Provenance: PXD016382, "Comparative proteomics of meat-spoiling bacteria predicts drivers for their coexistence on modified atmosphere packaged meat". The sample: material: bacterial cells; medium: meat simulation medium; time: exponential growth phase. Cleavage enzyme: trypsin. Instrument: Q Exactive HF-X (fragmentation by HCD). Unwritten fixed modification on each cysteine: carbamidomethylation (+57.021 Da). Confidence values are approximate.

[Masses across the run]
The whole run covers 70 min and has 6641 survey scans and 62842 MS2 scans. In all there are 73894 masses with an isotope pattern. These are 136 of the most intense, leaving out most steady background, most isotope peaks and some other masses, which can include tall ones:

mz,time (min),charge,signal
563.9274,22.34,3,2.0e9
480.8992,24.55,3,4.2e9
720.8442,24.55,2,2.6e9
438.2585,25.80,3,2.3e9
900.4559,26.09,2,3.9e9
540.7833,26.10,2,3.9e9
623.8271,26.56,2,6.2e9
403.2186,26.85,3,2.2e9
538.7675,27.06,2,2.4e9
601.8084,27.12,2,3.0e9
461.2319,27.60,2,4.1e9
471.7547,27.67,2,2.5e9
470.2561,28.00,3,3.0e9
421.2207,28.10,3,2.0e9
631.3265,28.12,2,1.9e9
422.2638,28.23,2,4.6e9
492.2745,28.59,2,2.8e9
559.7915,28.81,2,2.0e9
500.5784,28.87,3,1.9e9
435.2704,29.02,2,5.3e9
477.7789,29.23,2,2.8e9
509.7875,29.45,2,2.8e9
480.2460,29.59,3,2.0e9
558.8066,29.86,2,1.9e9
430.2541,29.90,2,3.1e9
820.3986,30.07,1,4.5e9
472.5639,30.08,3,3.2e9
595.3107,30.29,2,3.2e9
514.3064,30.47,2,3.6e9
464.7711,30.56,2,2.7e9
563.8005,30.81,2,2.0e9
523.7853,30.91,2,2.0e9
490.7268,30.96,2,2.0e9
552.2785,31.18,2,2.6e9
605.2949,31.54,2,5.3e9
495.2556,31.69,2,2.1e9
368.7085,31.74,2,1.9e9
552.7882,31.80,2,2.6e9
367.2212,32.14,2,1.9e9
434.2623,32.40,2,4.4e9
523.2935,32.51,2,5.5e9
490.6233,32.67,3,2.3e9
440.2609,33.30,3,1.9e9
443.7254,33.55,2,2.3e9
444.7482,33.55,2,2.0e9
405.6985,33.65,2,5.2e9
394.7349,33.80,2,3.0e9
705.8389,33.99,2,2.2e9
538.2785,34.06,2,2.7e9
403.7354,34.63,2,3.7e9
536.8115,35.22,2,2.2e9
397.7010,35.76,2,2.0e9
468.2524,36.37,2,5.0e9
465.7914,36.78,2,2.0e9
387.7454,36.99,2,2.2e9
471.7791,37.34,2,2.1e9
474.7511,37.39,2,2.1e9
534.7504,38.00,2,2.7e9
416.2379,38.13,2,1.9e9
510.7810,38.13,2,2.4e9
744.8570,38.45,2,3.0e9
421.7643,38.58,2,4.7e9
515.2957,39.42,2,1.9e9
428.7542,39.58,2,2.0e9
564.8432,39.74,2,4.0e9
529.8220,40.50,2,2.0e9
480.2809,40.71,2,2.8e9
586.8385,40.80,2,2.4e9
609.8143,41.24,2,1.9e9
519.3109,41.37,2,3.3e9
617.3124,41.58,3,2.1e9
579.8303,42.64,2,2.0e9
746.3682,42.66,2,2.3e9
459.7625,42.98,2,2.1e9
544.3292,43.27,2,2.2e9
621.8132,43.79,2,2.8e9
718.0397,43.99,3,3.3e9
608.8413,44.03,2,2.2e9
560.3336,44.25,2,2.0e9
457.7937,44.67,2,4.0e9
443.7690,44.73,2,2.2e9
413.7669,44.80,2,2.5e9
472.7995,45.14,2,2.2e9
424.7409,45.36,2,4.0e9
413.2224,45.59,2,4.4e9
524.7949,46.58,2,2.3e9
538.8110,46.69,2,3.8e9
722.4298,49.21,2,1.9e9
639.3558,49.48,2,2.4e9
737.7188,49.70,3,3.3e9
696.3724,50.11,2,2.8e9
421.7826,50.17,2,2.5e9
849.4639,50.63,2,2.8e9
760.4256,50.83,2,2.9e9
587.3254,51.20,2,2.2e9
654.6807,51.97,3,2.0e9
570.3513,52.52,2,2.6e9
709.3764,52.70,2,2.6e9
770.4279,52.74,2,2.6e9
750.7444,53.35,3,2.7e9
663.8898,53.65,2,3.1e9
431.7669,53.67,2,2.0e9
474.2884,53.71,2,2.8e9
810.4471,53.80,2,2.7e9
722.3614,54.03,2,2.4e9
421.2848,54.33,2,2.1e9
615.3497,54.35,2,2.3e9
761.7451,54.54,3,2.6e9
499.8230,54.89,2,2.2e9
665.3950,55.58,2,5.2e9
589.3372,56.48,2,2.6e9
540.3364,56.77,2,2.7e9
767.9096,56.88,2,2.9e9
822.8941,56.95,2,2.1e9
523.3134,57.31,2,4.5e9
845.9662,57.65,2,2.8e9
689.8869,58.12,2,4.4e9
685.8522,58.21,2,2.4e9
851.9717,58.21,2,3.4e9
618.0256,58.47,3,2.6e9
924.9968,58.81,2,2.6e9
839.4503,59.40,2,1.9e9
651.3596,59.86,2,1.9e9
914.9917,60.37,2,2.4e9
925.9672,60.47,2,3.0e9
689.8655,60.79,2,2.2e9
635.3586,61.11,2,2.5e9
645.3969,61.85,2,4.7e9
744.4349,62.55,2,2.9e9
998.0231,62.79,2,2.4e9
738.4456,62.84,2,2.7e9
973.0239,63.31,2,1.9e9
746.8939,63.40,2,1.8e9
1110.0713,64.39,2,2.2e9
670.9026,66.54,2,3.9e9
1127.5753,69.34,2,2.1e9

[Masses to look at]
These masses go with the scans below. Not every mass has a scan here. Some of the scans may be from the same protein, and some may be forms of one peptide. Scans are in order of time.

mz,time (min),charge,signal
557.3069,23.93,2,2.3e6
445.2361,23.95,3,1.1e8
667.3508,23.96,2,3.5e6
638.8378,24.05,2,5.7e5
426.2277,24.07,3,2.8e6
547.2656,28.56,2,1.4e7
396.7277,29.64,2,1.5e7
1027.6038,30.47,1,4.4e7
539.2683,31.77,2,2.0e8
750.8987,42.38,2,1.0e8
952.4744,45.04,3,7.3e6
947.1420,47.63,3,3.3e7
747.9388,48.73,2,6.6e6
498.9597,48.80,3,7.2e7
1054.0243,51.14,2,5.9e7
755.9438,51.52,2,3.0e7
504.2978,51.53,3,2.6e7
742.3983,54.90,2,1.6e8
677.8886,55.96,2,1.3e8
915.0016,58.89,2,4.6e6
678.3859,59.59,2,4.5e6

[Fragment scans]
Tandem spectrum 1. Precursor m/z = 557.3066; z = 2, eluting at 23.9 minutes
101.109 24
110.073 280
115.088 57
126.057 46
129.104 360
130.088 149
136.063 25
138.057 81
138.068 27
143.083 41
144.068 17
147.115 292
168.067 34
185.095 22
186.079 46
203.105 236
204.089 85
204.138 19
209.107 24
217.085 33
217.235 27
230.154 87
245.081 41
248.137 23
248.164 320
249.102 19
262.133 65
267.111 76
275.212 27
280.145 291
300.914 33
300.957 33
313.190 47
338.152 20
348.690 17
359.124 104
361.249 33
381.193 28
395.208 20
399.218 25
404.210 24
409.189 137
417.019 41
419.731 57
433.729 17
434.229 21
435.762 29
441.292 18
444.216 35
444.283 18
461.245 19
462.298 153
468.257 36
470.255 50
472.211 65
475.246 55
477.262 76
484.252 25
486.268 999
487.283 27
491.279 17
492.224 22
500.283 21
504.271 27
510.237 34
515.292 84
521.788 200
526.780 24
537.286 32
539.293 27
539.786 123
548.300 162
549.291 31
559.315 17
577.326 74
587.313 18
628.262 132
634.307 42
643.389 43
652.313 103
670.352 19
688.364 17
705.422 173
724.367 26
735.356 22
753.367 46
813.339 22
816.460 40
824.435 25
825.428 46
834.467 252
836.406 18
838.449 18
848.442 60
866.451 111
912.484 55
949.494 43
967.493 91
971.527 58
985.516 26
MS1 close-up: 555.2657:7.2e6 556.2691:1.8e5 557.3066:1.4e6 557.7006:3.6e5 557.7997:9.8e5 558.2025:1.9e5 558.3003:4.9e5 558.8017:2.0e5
Best candidate: AAHEKDTLTK
Assignment confidence: 0.99
Next best: none found
Explained peaks:
* 147.115 = y1
* 248.164 = y2
* 361.249 = y3
* 462.298 = y4
* 577.326 = y5
* 705.422 = y6
* 834.467 = y7
* 971.527 = y8
* 486.268 = y8^2
* 521.788 = y9^2
* 143.083 = b2
* 280.145 = b3
* 409.189 = b4
* 537.286 = b5
* 652.313 = b6
* 753.367 = b7
* 866.451 = b8
* 433.729 = b8^2
* 967.493 = b9
* 484.252 = b9^2
* 129.104 = y1-18
* 130.088 = y1-17
* 230.154 = y2-18
* 444.283 = y4-18
* 559.315 = y5-18
* 816.460 = y7-18
* 477.262 = y8-18^2
* 262.133 = b3-18
* 634.307 = b6-18
* 735.356 = b7-18
* 848.442 = b8-18
* 949.494 = b9-18
* 475.246 = b9-18^2
* 115.088 = a2
* 381.193 = a4
* 838.449 = a8
* 548.300 = parent-18^2
* 209.107 = internal-AH
* 217.085 = internal-DT
* 249.102 = internal-HE-18
* 267.111 = internal-HE
* 338.152 = internal-AHE
* 395.208 = internal-HEK
* 510.237 = internal-HEKD
* 101.109 = imm K
* 110.073 = imm H

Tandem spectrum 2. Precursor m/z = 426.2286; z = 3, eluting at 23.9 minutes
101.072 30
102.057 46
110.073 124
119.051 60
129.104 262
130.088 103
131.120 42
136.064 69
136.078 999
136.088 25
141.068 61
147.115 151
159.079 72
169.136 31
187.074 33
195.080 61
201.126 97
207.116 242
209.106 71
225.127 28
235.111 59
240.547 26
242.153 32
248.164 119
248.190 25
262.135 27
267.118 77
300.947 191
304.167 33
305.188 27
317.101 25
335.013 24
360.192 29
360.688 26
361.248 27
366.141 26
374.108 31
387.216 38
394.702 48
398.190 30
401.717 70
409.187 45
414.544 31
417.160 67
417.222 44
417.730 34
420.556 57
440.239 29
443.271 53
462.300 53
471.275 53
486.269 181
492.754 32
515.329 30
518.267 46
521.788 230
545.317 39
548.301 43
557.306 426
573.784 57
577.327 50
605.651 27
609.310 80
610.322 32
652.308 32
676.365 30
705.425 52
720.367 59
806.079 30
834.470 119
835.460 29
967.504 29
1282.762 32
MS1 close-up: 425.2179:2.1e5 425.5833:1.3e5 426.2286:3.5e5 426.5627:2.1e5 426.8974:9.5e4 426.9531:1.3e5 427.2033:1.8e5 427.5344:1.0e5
Relative to scan 1, this peptide measures about 163.07 Da heavier. The peaks in common include that scan's y2, y3, y4, y5, y6, y7, y8^2 and y9^2.
Best candidate: YAAHEKDTLTK
Assignment confidence: 0.99
Next best: none found
Explained peaks:
* 147.115 = y1
* 248.164 = y2
* 361.248 = y3
* 462.300 = y4
* 577.327 = y5
* 705.425 = y6
* 834.470 = y7
* 486.269 = y8^2
* 521.788 = y9^2
* 557.306 = y10^2
* 235.111 = b2
* 129.104 = y1-18
* 130.088 = y1-17
* 548.301 = y10-18^2
* 207.116 = a2
* 420.556 = parent-17^3
* 209.106 = internal-AH
* 409.187 = internal-AAHE
* 102.057 = imm E
* 110.073 = imm H
* 136.078 = imm Y

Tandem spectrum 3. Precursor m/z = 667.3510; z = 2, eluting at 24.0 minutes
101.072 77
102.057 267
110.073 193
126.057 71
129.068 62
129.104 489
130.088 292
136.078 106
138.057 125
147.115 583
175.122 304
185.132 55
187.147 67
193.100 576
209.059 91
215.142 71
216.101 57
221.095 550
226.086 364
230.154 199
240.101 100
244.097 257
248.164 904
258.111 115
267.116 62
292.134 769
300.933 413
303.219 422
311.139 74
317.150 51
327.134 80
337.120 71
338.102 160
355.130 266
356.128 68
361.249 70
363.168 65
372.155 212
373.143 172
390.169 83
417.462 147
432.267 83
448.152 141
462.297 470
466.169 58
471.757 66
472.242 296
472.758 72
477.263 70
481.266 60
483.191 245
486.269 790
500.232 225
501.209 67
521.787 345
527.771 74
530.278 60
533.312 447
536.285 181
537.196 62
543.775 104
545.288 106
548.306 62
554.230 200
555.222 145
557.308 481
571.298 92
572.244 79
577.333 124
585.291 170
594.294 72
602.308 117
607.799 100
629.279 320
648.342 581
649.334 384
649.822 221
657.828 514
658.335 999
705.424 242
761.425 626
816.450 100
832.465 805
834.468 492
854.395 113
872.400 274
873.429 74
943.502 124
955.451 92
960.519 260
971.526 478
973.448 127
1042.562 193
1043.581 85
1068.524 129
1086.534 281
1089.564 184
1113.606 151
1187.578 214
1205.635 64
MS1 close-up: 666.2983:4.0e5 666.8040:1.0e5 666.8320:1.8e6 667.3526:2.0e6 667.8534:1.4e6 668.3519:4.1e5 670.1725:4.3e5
Relative to scan 2, this peptide measures about 57.02 Da heavier. Recurring here: that scan's y3, y4, y5, y6, y7, y8^2, y9^2 and y10^2. Shifted by that mass: that scan's b2 to 292.134 (b3 here).
Best candidate: GYAAHEKDTLTK
Assignment confidence: 0.99
Next best: none found
Explained peaks:
* 147.115 = y1
* 248.164 = y2
* 361.249 = y3
* 462.297 = y4
* 577.333 = y5
* 705.424 = y6
* 834.468 = y7
* 971.526 = y8
* 486.269 = y8^2
* 1042.562 = y9
* 521.787 = y9^2
* 1113.606 = y10
* 557.308 = y10^2
* 221.095 = b2
* 292.134 = b3
* 363.168 = b4
* 500.232 = b5
* 629.279 = b6
* 872.400 = b8
* 973.448 = b9
* 1086.534 = b10
* 543.775 = b10^2
* 1187.578 = b11
* 594.294 = b11^2
* 129.104 = y1-18
* 130.088 = y1-17
* 230.154 = y2-18
* 816.450 = y7-18
* 477.263 = y8-18^2
* 548.306 = y10-18^2
* 854.395 = b8-18
* 955.451 = b9-18
* 1068.524 = b10-18
* 585.291 = b11-18^2
* 193.100 = a2
* 187.147 = internal-TL-28
* 215.142 = internal-TL
* 102.057 = imm E
* 110.073 = imm H
* 136.078 = imm Y

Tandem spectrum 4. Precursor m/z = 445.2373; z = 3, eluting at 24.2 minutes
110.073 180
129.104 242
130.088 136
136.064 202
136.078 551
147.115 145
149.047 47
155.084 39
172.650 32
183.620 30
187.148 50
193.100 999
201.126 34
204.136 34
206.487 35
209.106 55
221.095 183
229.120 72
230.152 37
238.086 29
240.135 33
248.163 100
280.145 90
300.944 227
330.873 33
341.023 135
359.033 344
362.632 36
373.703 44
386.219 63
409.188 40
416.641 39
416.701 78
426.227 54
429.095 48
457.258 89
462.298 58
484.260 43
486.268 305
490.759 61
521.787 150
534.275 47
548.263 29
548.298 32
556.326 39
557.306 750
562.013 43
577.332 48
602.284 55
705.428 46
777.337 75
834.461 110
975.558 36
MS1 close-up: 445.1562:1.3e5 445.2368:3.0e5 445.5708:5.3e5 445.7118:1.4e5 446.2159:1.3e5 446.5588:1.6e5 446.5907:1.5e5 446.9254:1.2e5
Same neutral mass as scan 3, at another charge and at about the same time. The peaks in common include scan 3's y2, y4, y5, y6, y7, y8^2, y9^2 and y10^2.
Best candidate: GYAAHEKDTLTK
Assignment confidence: 0.99
Next best: none found
Explained peaks:
* 147.115 = y1
* 248.163 = y2
* 462.298 = y4
* 577.332 = y5
* 705.428 = y6
* 834.461 = y7
* 486.268 = y8^2
* 521.787 = y9^2
* 557.306 = y10^2
* 426.227 = y11^3
* 221.095 = b2
* 129.104 = y1-18
* 130.088 = y1-17
* 230.152 = y2-18
* 548.298 = y10-18^2
* 193.100 = a2
* 209.106 = internal-AH
* 280.145 = internal-AAH
* 409.188 = internal-AAHE
* 110.073 = imm H
* 136.078 = imm Y

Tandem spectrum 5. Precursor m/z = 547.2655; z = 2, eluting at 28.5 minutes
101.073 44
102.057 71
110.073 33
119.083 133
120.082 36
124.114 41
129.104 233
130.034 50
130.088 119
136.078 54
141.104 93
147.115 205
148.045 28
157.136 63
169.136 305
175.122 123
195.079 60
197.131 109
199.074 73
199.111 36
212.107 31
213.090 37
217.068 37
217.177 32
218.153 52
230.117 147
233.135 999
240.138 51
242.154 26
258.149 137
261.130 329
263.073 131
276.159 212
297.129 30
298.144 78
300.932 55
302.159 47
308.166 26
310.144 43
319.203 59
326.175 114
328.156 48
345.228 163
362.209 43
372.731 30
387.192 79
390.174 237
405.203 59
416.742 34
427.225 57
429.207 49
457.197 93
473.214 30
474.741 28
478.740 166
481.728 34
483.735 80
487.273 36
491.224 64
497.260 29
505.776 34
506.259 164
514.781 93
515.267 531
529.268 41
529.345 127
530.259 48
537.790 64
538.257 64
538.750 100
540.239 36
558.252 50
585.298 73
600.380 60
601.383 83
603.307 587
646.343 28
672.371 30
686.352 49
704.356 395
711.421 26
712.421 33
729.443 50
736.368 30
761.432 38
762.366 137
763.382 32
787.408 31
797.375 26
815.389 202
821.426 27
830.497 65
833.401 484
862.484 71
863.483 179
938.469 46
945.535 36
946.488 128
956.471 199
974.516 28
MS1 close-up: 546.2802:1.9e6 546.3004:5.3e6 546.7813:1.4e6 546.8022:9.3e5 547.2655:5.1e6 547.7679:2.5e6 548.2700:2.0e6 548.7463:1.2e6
Best candidate: M(+15.99)LETPTEEK
Assignment confidence: 0.99
Next best: none found
Explained peaks:
* 147.115 = y1
* 276.159 = y2
* 405.203 = y3
* 603.307 = y5
* 302.159 = y5^2
* 704.356 = y6
* 833.401 = y7
* 946.488 = y8
* 261.130 = b2
* 390.174 = b3
* 491.224 = b4
* 129.104 = y1-18
* 130.088 = y1-17
* 258.149 = y2-18
* 387.192 = y3-18
* 585.298 = y5-18
* 815.389 = y7-18
* 197.131 = b2-64
* 326.175 = b3-64
* 427.225 = b4-64
* 473.214 = b4-18
* 233.135 = a2
* 515.267 = parent-64^2
* 538.257 = parent-18^2
* 538.750 = parent-17^2
* 199.111 = internal-TP
* 310.144 = internal-ETP-18
* 328.156 = internal-ETP
* 429.207 = internal-ETPT
* 457.197 = internal-PTEE
* 102.057 = imm E

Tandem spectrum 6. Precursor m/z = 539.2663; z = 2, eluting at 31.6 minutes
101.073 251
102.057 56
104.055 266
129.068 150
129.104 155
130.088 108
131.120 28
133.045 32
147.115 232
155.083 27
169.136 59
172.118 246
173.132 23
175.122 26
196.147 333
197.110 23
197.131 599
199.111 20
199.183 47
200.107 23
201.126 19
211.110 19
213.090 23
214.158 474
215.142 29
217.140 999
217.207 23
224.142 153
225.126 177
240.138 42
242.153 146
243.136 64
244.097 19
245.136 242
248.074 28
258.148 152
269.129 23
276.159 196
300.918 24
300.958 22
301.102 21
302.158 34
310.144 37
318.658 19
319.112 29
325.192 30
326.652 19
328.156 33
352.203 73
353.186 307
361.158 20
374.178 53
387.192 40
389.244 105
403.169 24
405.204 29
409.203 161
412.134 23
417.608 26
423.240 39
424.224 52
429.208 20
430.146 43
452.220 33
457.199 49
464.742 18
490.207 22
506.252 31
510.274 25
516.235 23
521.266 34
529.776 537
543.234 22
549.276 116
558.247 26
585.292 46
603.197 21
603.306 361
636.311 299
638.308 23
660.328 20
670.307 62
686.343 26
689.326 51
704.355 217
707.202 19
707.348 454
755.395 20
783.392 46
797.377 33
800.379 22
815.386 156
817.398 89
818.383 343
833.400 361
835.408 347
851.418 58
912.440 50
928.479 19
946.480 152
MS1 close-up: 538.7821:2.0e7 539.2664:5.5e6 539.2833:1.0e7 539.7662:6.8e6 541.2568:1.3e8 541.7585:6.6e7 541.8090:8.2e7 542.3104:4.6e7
Compared with scan 5, this peptide measures about 16.00 Da lighter. Shared peaks include that scan's y1, y2, y3, y5, y5^2, y6, y7 and y8. Moved by the same mass: scan 5's b2 to 245.136, b3 to 374.178.
Best candidate: MLETPTEEK
Assignment confidence: 0.99
Next best: none found
Explained peaks:
* 147.115 = y1
* 276.159 = y2
* 405.204 = y3
* 506.252 = y4
* 603.306 = y5
* 302.158 = y5^2
* 704.355 = y6
* 833.400 = y7
* 946.480 = y8
* 245.136 = b2
* 374.178 = b3
* 129.104 = y1-18
* 130.088 = y1-17
* 258.148 = y2-18
* 387.192 = y3-18
* 585.292 = y5-18
* 686.343 = y6-18
* 815.386 = y7-18
* 928.479 = y8-18
* 464.742 = y8-18^2
* 217.140 = a2
* 310.144 = internal-ETP-18
* 328.156 = internal-ETP
* 457.199 = internal-PTEE
* 102.057 = imm E
* 104.055 = imm M

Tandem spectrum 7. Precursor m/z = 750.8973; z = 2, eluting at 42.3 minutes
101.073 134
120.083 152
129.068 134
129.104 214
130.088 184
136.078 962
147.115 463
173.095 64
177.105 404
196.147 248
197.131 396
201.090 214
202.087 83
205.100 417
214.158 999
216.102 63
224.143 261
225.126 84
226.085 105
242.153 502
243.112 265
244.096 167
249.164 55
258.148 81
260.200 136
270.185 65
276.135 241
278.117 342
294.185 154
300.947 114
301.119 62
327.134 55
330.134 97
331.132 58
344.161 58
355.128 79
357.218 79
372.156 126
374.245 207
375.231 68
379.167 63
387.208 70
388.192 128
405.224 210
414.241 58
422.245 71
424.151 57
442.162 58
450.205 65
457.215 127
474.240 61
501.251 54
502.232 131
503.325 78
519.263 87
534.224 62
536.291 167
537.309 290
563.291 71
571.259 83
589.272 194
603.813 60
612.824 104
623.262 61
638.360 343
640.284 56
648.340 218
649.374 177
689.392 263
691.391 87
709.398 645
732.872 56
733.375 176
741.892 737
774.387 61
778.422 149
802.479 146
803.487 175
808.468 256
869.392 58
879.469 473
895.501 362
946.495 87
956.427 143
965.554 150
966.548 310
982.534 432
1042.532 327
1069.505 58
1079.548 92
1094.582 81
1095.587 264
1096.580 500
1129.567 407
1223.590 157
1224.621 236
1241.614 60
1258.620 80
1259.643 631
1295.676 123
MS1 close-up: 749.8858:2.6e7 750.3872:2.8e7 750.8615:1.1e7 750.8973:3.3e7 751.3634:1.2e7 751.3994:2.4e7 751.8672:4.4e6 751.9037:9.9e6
Best candidate: QLYNSSVATYNIK
Assignment confidence: 0.99
Next best: none found
Explained peaks:
* 147.115 = y1
* 260.200 = y2
* 374.245 = y3
* 537.309 = y4
* 638.360 = y5
* 709.398 = y6
* 808.468 = y7
* 895.501 = y8
* 982.534 = y9
* 1096.580 = y10
* 1259.643 = y11
* 242.153 = b2
* 519.263 = b4
* 129.104 = y1-18
* 130.088 = y1-17
* 357.218 = y3-17
* 691.391 = y6-18
* 1079.548 = y10-17
* 224.143 = b2-18
* 225.126 = b2-17
* 387.208 = b3-18
* 388.192 = b3-17
* 501.251 = b4-18
* 502.232 = b4-17
* 589.272 = b5-17
* 774.387 = b7-18
* 1223.590 = b11-18
* 101.073 = a1
* 214.158 = a2
* 741.892 = parent-18^2
* 173.095 = internal-AT
* 202.087 = internal-NS
* 258.148 = internal-SVA
* 278.117 = internal-YN
* 379.167 = internal-TYN
* 450.205 = internal-ATYN
* 136.078 = imm Y
Looks chimeric with: AGNESYTELNQFK [z=2] - b2 129.068, b3 243.112, y2 294.185, b4 372.156, y3 422.245, y4 536.291, y5 649.374, y6 778.422, y7 879.469, y8 1042.532, y9 1129.567, y10 1258.620

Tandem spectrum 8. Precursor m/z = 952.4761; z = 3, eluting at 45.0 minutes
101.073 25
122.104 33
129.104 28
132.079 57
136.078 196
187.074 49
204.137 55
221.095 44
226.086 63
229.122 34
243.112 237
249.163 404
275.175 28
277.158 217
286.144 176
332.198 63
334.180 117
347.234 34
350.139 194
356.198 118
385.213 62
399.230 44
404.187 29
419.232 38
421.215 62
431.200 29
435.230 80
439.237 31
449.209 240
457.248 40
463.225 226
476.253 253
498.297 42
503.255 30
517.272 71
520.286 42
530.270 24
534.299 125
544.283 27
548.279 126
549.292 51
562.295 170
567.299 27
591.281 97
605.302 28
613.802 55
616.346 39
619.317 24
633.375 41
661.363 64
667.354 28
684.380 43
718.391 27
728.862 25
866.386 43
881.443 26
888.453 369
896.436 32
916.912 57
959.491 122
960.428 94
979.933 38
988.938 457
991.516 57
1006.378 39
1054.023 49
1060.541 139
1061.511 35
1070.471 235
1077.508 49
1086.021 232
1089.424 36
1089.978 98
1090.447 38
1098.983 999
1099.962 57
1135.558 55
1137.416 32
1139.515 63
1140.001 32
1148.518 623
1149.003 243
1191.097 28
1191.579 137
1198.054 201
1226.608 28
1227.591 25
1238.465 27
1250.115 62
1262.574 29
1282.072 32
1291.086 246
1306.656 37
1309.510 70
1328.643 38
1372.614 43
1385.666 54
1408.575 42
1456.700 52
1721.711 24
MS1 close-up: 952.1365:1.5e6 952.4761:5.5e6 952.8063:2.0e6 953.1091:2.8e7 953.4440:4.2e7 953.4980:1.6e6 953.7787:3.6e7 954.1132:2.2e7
Best candidate: NQLTQVPAGNHEEAM(+15.99)QVSNQISDSLK picked at isotope +1
Assignment confidence: 0.90
Next best: none found
Explained peaks:
* 347.234 = y3
* 549.292 = y5
* 991.516 = y9
* 1086.021 = y20^2
* 1135.558 = y21^2
* 1250.115 = y23^2
* 1306.656 = y24^2
* 243.112 = b2
* 356.198 = b3
* 457.248 = b4
* 684.380 = b6
* 129.104 = y1-18
* 1054.023 = y20-64^2
* 1077.508 = y20-17^2
* 226.086 = b2-17
* 439.237 = b4-18
* 567.299 = b5-18
* 667.354 = b6-17
* 101.073 = imm Q

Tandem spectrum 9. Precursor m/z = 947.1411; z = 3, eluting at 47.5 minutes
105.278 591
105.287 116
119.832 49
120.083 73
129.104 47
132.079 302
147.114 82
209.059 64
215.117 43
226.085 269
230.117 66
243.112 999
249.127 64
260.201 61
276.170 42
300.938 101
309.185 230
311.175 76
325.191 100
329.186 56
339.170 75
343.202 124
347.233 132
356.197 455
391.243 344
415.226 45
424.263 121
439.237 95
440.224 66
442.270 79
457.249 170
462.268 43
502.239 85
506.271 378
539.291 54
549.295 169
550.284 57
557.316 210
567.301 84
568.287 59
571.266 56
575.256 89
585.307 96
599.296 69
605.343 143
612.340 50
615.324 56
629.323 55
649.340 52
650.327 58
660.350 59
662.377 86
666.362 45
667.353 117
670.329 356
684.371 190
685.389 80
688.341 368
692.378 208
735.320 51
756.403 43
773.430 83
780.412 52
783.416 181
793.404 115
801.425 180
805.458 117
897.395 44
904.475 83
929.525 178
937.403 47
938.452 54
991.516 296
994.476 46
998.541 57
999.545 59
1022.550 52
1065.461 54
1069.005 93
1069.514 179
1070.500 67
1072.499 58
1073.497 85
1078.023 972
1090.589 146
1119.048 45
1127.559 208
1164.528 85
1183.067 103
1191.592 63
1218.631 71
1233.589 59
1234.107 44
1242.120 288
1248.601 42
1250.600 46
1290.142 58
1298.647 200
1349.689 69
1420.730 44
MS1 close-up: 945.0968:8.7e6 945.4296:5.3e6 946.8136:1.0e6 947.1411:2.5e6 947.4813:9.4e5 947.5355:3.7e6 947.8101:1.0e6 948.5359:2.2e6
Best candidate: NQLTQVPAGNHEEAMQVSNQISDSLK picked at isotope +1
Assignment confidence: 0.99
Next best: none found
Explained peaks:
* 147.114 = y1
* 260.201 = y2
* 347.233 = y3
* 462.268 = y4
* 549.295 = y5
* 662.377 = y6
* 904.475 = y8
* 991.516 = y9
* 1090.589 = y10
* 1218.631 = y11
* 1349.689 = y12
* 1420.730 = y13
* 1078.023 = y20^2
* 1127.559 = y21^2
* 1191.592 = y22^2
* 1242.120 = y23^2
* 1298.647 = y24^2
* 243.112 = b2
* 356.197 = b3
* 457.249 = b4
* 585.307 = b5
* 684.371 = b6
* 129.104 = y1-18
* 1069.005 = y20-18^2
* 1069.514 = y20-17^2
* 1119.048 = y21-17^2
* 1183.067 = y22-17^2
* 1233.589 = y23-17^2
* 1290.142 = y24-17^2
* 226.085 = b2-17
* 339.170 = b3-17
* 439.237 = b4-18
* 440.224 = b4-17
* 567.301 = b5-18
* 568.287 = b5-17
* 666.362 = b6-18
* 667.353 = b6-17
* 215.117 = a2
* 230.117 = internal-TQ
* 311.175 = internal-TQV-18
* 325.191 = internal-QVP
* 329.186 = internal-TQV
* 343.202 = internal-QLT
* 442.270 = internal-LTQV

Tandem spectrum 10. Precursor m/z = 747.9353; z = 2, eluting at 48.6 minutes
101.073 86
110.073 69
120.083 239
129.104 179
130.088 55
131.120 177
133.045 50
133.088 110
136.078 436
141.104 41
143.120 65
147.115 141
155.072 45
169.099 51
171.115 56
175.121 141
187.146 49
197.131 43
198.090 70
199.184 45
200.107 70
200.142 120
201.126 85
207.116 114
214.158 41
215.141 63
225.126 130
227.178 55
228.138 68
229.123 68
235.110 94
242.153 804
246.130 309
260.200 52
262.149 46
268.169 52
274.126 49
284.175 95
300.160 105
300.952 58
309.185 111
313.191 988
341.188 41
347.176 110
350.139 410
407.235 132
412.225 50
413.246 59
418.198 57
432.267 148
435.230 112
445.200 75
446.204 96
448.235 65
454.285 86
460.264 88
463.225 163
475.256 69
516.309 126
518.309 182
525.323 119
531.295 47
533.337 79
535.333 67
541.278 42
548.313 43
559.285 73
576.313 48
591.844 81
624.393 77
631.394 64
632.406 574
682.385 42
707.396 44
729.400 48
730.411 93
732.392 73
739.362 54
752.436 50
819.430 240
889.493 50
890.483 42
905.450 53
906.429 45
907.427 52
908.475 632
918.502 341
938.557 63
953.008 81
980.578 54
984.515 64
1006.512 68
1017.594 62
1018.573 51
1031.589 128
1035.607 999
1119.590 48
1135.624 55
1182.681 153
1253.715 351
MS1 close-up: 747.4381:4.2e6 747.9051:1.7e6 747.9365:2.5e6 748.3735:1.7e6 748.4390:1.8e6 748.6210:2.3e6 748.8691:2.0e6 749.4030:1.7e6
Best candidate: IQAFPSNIVAGIHK
Assignment confidence: 0.99
Next best: none found
Explained peaks:
* 147.115 = y1
* 284.175 = y2
* 454.285 = y4
* 525.323 = y5
* 624.393 = y6
* 938.557 = y9
* 1035.607 = y10
* 518.309 = y10^2
* 1182.681 = y11
* 591.844 = y11^2
* 1253.715 = y12
* 242.153 = b2
* 313.191 = b3
* 460.264 = b4
* 129.104 = y1-18
* 130.088 = y1-17
* 1017.594 = y10-18
* 1018.573 = y10-17
* 682.385 = y13-18^2
* 225.126 = b2-17
* 214.158 = a2
* 432.267 = a4
* 228.138 = internal-VAG
* 347.176 = internal-QAF
* 412.225 = internal-PSNI
* 101.073 = imm Q
* 110.073 = imm H
* 120.083 = imm F
Looks chimeric with: YADLIVSTGVNVDK [z=2] - b2 235.110, b3 350.139, b4 463.225, y4 475.256, b5 576.313, y8 819.430, y9 918.502, y10 1031.589

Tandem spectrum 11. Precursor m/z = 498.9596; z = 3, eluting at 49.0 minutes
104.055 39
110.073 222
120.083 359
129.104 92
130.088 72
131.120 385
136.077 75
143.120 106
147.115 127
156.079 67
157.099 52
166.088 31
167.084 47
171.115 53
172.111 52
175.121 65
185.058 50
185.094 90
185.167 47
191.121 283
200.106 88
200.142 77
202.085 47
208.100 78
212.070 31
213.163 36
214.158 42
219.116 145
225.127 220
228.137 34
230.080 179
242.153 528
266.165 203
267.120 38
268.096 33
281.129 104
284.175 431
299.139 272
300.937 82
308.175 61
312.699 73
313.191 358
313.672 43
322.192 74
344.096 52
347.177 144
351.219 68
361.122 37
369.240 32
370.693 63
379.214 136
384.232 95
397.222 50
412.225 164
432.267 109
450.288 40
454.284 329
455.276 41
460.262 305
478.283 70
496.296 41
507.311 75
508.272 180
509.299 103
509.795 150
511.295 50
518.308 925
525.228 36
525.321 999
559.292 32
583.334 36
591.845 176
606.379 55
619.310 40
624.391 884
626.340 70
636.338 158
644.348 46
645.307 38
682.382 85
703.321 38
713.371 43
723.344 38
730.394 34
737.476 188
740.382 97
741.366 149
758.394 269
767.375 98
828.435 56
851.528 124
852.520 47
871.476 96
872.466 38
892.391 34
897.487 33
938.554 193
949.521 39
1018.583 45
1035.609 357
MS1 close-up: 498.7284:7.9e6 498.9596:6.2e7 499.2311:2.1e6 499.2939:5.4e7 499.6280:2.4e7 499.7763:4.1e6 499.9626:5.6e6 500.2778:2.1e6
The same neutral mass as scan 10, in a different charge state and at about the same time. The peaks in common include scan 10's y2, y4, y5, y6, y9, y10, y10^2 and y11^2.
Best candidate: IQAFPSNIVAGIHK
Assignment confidence: 0.99
Next best: none found
Explained peaks:
* 147.115 = y1
* 284.175 = y2
* 454.284 = y4
* 525.321 = y5
* 624.391 = y6
* 312.699 = y6^2
* 737.476 = y7
* 369.240 = y7^2
* 851.528 = y8
* 938.554 = y9
* 1035.609 = y10
* 518.308 = y10^2
* 591.845 = y11^2
* 242.153 = b2
* 313.191 = b3
* 460.262 = b4
* 644.348 = b6
* 758.394 = b7
* 871.476 = b8
* 129.104 = y1-18
* 130.088 = y1-17
* 266.165 = y2-18
* 1018.583 = y10-17
* 509.299 = y10-18^2
* 509.795 = y10-17^2
* 583.334 = y11-17^2
* 682.382 = y13-18^2
* 225.127 = b2-17
* 626.340 = b6-18
* 740.382 = b7-18
* 741.366 = b7-17
* 214.158 = a2
* 432.267 = a4
* 730.394 = a7
* 143.120 = internal-VA-28
* 157.099 = internal-PS-28
* 167.084 = internal-PS-18
* 171.115 = internal-VA
* 172.111 = internal-QA-28
* 185.094 = internal-PS
* 185.167 = internal-IV-28
* 191.121 = internal-AF-28
* 200.106 = internal-QA
* 200.142 = internal-NI-28
* 202.085 = internal-SN
* 213.163 = internal-IV
* 219.116 = internal-AF
* 228.137 = internal-NI
* 281.129 = internal-PSN-18
* 299.139 = internal-PSN
* 308.175 = internal-GIH
* 347.177 = internal-QAF
* 379.214 = internal-AGIH
* 412.225 = internal-PSNI
* 511.295 = internal-PSNIV
* 110.073 = imm H
* 120.083 = imm F

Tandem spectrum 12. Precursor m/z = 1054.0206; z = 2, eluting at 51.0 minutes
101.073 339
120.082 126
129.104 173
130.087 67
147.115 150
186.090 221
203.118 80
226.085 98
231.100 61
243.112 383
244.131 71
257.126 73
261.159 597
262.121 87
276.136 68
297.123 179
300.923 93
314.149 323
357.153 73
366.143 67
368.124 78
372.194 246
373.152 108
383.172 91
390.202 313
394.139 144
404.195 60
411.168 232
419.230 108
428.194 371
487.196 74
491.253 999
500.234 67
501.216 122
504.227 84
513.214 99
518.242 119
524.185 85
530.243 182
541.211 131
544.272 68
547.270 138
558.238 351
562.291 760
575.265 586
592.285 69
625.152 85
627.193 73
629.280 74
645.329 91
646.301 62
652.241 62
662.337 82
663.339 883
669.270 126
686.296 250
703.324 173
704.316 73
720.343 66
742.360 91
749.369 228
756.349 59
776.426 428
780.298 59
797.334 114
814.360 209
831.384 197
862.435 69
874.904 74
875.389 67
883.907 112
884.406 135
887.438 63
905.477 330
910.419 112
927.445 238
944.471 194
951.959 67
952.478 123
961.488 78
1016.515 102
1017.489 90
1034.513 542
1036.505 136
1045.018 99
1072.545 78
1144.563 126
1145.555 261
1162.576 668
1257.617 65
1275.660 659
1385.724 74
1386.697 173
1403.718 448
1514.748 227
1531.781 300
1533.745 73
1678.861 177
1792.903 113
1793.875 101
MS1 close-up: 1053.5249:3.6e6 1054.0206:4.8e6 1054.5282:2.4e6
Best candidate: ANQNFQQLQEELTATENK picked at isotope +1
Assignment confidence: 0.99
Next best: none found
Explained peaks:
* 147.115 = y1
* 261.159 = y2
* 390.202 = y3
* 491.253 = y4
* 562.291 = y5
* 663.339 = y6
* 776.426 = y7
* 905.477 = y8
* 1034.513 = y9
* 1162.576 = y10
* 1275.660 = y11
* 1403.718 = y12
* 1531.781 = y13
* 1678.861 = y14
* 1792.903 = y15
* 186.090 = b2
* 314.149 = b3
* 428.194 = b4
* 575.265 = b5
* 703.324 = b6
* 831.384 = b7
* 944.471 = b8
* 129.104 = y1-18
* 130.087 = y1-17
* 244.131 = y2-17
* 372.194 = y3-18
* 645.329 = y6-18
* 1017.489 = y9-17
* 1144.563 = y10-18
* 1145.555 = y10-17
* 1386.697 = y12-17
* 1514.748 = y13-17
* 297.123 = b3-17
* 411.168 = b4-17
* 558.238 = b5-17
* 686.296 = b6-17
* 814.360 = b7-17
* 927.445 = b8-17
* 547.270 = a5
* 1045.018 = parent-17^2
* 231.100 = internal-TE
* 243.112 = internal-NQ
* 257.126 = internal-QQ
* 262.121 = internal-NF
* 276.136 = internal-FQ
* 404.195 = internal-FQQ
* 504.227 = internal-NQNF
* 518.242 = internal-QNFQ
* 101.073 = imm Q
* 120.082 = imm F

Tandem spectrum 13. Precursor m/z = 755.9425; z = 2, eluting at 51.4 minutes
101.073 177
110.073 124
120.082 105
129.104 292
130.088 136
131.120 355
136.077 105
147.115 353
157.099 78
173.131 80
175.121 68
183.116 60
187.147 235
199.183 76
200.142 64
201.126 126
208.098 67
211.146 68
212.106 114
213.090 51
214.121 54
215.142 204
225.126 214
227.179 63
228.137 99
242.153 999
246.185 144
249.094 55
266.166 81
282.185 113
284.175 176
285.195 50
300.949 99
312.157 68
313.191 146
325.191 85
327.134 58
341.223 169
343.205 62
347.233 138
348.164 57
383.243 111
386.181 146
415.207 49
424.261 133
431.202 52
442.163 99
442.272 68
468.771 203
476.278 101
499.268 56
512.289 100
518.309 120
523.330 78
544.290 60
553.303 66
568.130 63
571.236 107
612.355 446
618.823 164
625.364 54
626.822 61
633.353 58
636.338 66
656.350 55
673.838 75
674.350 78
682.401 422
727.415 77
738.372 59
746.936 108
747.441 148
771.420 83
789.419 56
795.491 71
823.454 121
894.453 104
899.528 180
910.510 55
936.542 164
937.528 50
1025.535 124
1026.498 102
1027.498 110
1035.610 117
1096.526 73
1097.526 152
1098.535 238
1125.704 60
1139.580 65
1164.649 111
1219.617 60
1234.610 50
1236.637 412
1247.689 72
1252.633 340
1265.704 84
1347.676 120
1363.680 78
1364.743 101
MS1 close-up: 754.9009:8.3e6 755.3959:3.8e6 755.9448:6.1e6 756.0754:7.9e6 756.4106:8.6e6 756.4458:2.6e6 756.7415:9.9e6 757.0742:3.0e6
Best candidate: RNDLIPNLVETVK
Assignment confidence: 0.99
Next best: none found
Explained peaks:
* 147.115 = y1
* 246.185 = y2
* 347.233 = y3
* 476.278 = y4
* 899.528 = y8
* 1125.704 = y10
* 386.181 = b3
* 499.268 = b4
* 612.355 = b5
* 823.454 = b7
* 936.542 = b8
* 468.771 = b8^2
* 1035.610 = b9
* 518.309 = b9^2
* 1164.649 = b10
* 1265.704 = b11
* 633.353 = b11^2
* 129.104 = y1-18
* 130.088 = y1-17
* 1247.689 = b11-18
* 746.936 = parent-18^2
* 325.191 = internal-IPN
* 424.261 = internal-PNLV
* 553.303 = internal-PNLVE
* 747.441 = parent-18^2+i
Looks chimeric with: LQVTVM(+15.99)TIQPNDDIGLEVHK [z=3] - b2 242.153, y2 284.175, b3 341.223, y3 383.243, b4 442.272, y4 512.289, y6 682.401, y8 910.510, y9 1025.535, y10 1139.580, y11 1236.637

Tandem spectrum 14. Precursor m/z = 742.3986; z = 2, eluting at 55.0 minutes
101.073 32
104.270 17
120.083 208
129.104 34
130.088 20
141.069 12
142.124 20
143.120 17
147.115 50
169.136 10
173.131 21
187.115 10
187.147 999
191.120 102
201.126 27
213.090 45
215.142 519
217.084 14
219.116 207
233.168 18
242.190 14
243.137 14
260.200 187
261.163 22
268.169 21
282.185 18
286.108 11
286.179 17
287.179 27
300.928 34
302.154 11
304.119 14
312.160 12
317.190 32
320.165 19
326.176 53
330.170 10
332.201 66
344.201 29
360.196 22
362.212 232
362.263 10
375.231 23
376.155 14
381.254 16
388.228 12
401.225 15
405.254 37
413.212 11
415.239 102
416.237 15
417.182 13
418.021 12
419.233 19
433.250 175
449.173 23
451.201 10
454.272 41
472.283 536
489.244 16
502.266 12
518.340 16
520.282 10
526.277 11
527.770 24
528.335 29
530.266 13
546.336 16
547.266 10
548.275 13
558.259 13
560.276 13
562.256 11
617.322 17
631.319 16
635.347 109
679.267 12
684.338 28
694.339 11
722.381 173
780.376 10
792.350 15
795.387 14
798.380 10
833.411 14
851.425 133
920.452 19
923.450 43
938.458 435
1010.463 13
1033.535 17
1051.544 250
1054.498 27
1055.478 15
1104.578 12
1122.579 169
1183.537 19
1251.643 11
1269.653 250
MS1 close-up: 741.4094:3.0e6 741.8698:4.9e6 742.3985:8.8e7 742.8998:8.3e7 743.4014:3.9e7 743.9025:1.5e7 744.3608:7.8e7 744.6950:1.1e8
Best candidate: TIFALSESYPDLK
Assignment confidence: 0.99
Next best: none found
Explained peaks:
* 147.115 = y1
* 260.200 = y2
* 375.231 = y3
* 472.283 = y4
* 635.347 = y5
* 722.381 = y6
* 851.425 = y7
* 938.458 = y8
* 1051.544 = y9
* 526.277 = y9^2
* 1122.579 = y10
* 1269.653 = y11
* 215.142 = b2
* 362.212 = b3
* 433.250 = b4
* 546.336 = b5
* 129.104 = y1-18
* 130.088 = y1-17
* 242.190 = y2-18
* 454.272 = y4-18
* 833.411 = y7-18
* 920.452 = y8-18
* 1033.535 = y9-18
* 1104.578 = y10-18
* 1251.643 = y11-18
* 344.201 = b3-18
* 415.239 = b4-18
* 187.147 = a2
* 405.254 = a4
* 518.340 = a5
* 173.131 = internal-LS-28
* 191.120 = internal-FA-28
* 201.126 = internal-LS
* 213.090 = internal-PD
* 217.084 = internal-SE
* 219.116 = internal-FA
* 233.168 = internal-IF-28
* 261.163 = internal-IF
* 286.108 = internal-SES-18
* 304.119 = internal-SES
* 312.160 = internal-LSE-18
* 326.176 = internal-PDL
* 330.170 = internal-LSE
* 332.201 = internal-IFA
* 376.155 = internal-YPD
* 419.233 = internal-FALS
* 489.244 = internal-YPDL
* 120.083 = imm F
Looks chimeric with: VSIEMGATFGWER [z=2] - y4 547.266, y5 694.339, y6 795.387, y8 923.450, y10 1183.537

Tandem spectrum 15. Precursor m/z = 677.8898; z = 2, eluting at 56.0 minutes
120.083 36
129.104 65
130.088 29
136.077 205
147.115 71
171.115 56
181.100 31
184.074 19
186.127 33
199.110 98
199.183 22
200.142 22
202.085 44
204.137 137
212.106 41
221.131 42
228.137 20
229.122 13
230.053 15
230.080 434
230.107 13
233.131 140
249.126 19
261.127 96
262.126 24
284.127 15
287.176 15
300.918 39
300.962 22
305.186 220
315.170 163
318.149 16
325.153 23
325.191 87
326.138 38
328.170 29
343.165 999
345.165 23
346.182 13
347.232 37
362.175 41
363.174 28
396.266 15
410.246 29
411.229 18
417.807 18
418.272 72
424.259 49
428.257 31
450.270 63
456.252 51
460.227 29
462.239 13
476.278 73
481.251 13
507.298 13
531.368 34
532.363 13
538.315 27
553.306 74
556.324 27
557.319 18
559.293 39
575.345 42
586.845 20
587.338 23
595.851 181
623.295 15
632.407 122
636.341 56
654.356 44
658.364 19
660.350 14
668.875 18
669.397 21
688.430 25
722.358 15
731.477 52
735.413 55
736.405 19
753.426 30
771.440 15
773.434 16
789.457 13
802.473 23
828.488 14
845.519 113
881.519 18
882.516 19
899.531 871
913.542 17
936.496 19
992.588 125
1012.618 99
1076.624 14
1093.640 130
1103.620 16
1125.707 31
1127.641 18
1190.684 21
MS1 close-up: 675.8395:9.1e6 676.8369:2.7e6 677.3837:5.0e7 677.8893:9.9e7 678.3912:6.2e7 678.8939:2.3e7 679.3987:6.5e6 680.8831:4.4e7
Relative to scan 13, the neutral mass is about 156.11 Da lighter. Recurring here: that scan's y1, y3, y4, y8 and y10. Shifted by that mass: that scan's b3 to 230.080 (b2 here), b4 to 343.165 (b3 here), b5 to 456.252 (b4 here).
Best candidate: NDLIPNLVETVK
Assignment confidence: 0.99
Next best: none found
Explained peaks:
* 147.115 = y1
* 347.232 = y3
* 476.278 = y4
* 575.345 = y5
* 688.430 = y6
* 802.473 = y7
* 899.531 = y8
* 450.270 = y8^2
* 1012.618 = y9
* 1125.707 = y10
* 230.080 = b2
* 343.165 = b3
* 456.252 = b4
* 553.306 = b5
* 129.104 = y1-18
* 130.088 = y1-17
* 881.519 = y8-18
* 325.153 = b3-18
* 326.138 = b3-17
* 202.085 = a2
* 315.170 = a3
* 428.257 = a4
* 200.142 = internal-NL-28
* 212.106 = internal-PN
* 228.137 = internal-NL
* 229.122 = internal-DL
* 325.191 = internal-IPN
* 424.259 = internal-PNLV
* 654.356 = internal-PNLVET
* 882.516 = y8-18+i

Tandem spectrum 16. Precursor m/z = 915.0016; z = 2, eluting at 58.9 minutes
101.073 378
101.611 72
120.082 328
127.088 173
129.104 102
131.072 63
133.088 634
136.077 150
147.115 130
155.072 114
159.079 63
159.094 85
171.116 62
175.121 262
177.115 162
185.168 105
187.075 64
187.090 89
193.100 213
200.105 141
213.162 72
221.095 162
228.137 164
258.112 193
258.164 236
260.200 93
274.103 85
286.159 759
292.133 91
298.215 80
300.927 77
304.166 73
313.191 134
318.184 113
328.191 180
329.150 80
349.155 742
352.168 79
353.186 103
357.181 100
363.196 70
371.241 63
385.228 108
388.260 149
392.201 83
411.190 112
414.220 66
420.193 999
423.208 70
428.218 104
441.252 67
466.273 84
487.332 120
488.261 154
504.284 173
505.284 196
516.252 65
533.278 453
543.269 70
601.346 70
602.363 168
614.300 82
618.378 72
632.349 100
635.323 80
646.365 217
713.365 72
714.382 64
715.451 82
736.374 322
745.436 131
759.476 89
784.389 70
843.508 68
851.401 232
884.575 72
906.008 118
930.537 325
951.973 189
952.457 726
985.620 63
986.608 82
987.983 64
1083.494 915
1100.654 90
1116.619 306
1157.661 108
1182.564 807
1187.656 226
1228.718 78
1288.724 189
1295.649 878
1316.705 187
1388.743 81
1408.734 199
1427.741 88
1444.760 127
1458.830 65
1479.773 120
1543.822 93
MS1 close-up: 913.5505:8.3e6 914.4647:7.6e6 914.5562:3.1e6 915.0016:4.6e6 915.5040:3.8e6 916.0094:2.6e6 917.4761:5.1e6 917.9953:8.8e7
Best candidate: VWVQEAWSQIDVQLK
Assignment confidence: 0.90
Next best: none found
Explained peaks:
* 147.115 = y1
* 260.200 = y2
* 388.260 = y3
* 487.332 = y4
* 602.363 = y5
* 843.508 = y7
* 930.537 = y8
* 1116.619 = y9
* 1187.656 = y10
* 1316.705 = y11
* 1444.760 = y12
* 1543.822 = y13
* 286.159 = b2
* 385.228 = b3
* 713.365 = b6
* 129.104 = y1-18
* 1427.741 = y12-17
* 258.164 = a2
* 101.073 = imm Q
* 159.094 = imm W
Looks chimeric with: GYQAILVMTDTMSIER [z=2] - y1 175.121, b2 221.095, y2 304.166, b3 349.155, b4 420.193, y4 504.284, b5 533.278, y5 635.323, b6 646.365, y6 736.374, b7 745.436, y7 851.401, y8 952.457, y9 1083.494, y10 1182.564, y11 1295.649, y12 1408.734, y13 1479.773

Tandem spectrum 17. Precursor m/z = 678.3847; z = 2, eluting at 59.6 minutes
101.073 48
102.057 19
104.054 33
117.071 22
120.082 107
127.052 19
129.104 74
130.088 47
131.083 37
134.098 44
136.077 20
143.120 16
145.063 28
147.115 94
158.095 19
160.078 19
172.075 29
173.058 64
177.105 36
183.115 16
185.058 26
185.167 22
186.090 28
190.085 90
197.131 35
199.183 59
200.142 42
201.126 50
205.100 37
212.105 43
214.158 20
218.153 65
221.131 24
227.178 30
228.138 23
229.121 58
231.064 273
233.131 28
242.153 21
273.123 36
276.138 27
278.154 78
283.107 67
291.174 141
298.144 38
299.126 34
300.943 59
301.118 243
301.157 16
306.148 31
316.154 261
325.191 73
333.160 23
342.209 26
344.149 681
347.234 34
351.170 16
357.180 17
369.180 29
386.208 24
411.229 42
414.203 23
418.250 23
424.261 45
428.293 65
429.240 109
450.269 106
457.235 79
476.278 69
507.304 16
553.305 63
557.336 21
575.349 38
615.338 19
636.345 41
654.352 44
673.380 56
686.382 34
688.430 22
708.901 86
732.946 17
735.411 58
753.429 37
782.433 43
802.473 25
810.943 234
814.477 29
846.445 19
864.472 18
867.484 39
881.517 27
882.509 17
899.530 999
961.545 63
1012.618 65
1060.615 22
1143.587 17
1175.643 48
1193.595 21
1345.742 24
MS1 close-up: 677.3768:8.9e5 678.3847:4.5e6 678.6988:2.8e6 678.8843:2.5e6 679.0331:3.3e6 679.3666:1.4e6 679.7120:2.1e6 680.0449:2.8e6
Compared with scan 15, the neutral mass is about 0.99 Da heavier. The peaks in common include scan 15's y3, y4, y5, y6, y7, y8, y8^2 and y9. Moved by the same mass: that scan's b2 to 231.064, b3 to 344.149, b4 to 457.235.
Best candidate: N(+0.98)DLIPNLVETVK
Assignment confidence: 0.98
Next best: none found
Explained peaks:
* 147.115 = y1
* 347.234 = y3
* 476.278 = y4
* 575.349 = y5
* 688.430 = y6
* 802.473 = y7
* 899.530 = y8
* 450.269 = y8^2
* 1012.618 = y9
* 231.064 = b2
* 344.149 = b3
* 457.235 = b4
* 129.104 = y1-18
* 130.088 = y1-17
* 557.336 = y5-18
* 881.517 = y8-18
* 882.509 = y8-17
* 316.154 = a3
* 429.240 = a4
* 183.115 = internal-TV-18
* 199.183 = internal-LI-28
* 200.142 = internal-NL-28
* 201.126 = internal-TV
* 212.105 = internal-PN
* 227.178 = internal-LI
* 228.138 = internal-NL
* 229.121 = internal-DL
* 325.191 = internal-IPN
* 342.209 = internal-DLI
* 424.261 = internal-PNLV
* 553.305 = internal-PNLVE
* 654.352 = internal-PNLVET
* 102.057 = imm E

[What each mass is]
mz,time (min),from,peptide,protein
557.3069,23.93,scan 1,AAHEKDTLTK,LemA family protein (A0AAW9JZN5)
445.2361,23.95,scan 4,GYAAHEKDTLTK,LemA family protein (A0AAW9JZN5)
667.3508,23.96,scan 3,GYAAHEKDTLTK,LemA family protein (A0AAW9JZN5)
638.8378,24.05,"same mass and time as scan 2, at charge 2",YAAHEKDTLTK,LemA family protein (A0AAW9JZN5)
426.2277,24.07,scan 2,YAAHEKDTLTK,LemA family protein (A0AAW9JZN5)
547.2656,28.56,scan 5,M(+15.99)LETPTEEK,LemA family protein (A0AAW9JZN5)
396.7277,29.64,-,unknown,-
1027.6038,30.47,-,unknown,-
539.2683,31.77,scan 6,MLETPTEEK,LemA family protein (A0AAW9JZN5)
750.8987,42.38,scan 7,QLYNSSVATYNIK,LemA family protein (A0AAW9JZN5)
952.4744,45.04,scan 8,NQLTQVPAGNHEEAM(+15.99)QVSNQISDSLK picked at isotope +1,LemA family protein (A0AAW9JZN5)
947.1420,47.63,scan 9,NQLTQVPAGNHEEAMQVSNQISDSLK picked at isotope +1,LemA family protein (A0AAW9JZN5)
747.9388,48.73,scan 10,IQAFPSNIVAGIHK,LemA family protein (A0AAW9JZN5)
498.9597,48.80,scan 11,IQAFPSNIVAGIHK,LemA family protein (A0AAW9JZN5)
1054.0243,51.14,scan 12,ANQNFQQLQEELTATENK picked at isotope +1,LemA family protein (A0AAW9JZN5)
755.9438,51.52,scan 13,RNDLIPNLVETVK,LemA family protein (A0AAW9JZN5)
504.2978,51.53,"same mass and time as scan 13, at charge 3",RNDLIPNLVETVK,LemA family protein (A0AAW9JZN5)
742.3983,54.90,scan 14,TIFALSESYPDLK,LemA family protein (A0AAW9JZN5)
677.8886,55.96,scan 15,NDLIPNLVETVK,LemA family protein (A0AAW9JZN5)
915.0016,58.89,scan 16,VWVQEAWSQIDVQLK,LemA family protein (A0AAW9JZN5)
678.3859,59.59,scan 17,N(+0.98)DLIPNLVETVK,LemA family protein (A0AAW9JZN5)

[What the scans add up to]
- Scans 1, 2, 3, 4, 5, 6, 7, 8, 9, 10, 11, 12, 13, 14, 15, 16 and 17: 12 peptides of LemA family protein (RAK27_03005, A0AAW9JZN5). These scans cover residues 29-43, 45-69, 75-131, 137-163 and 169-177 of its 184 residues.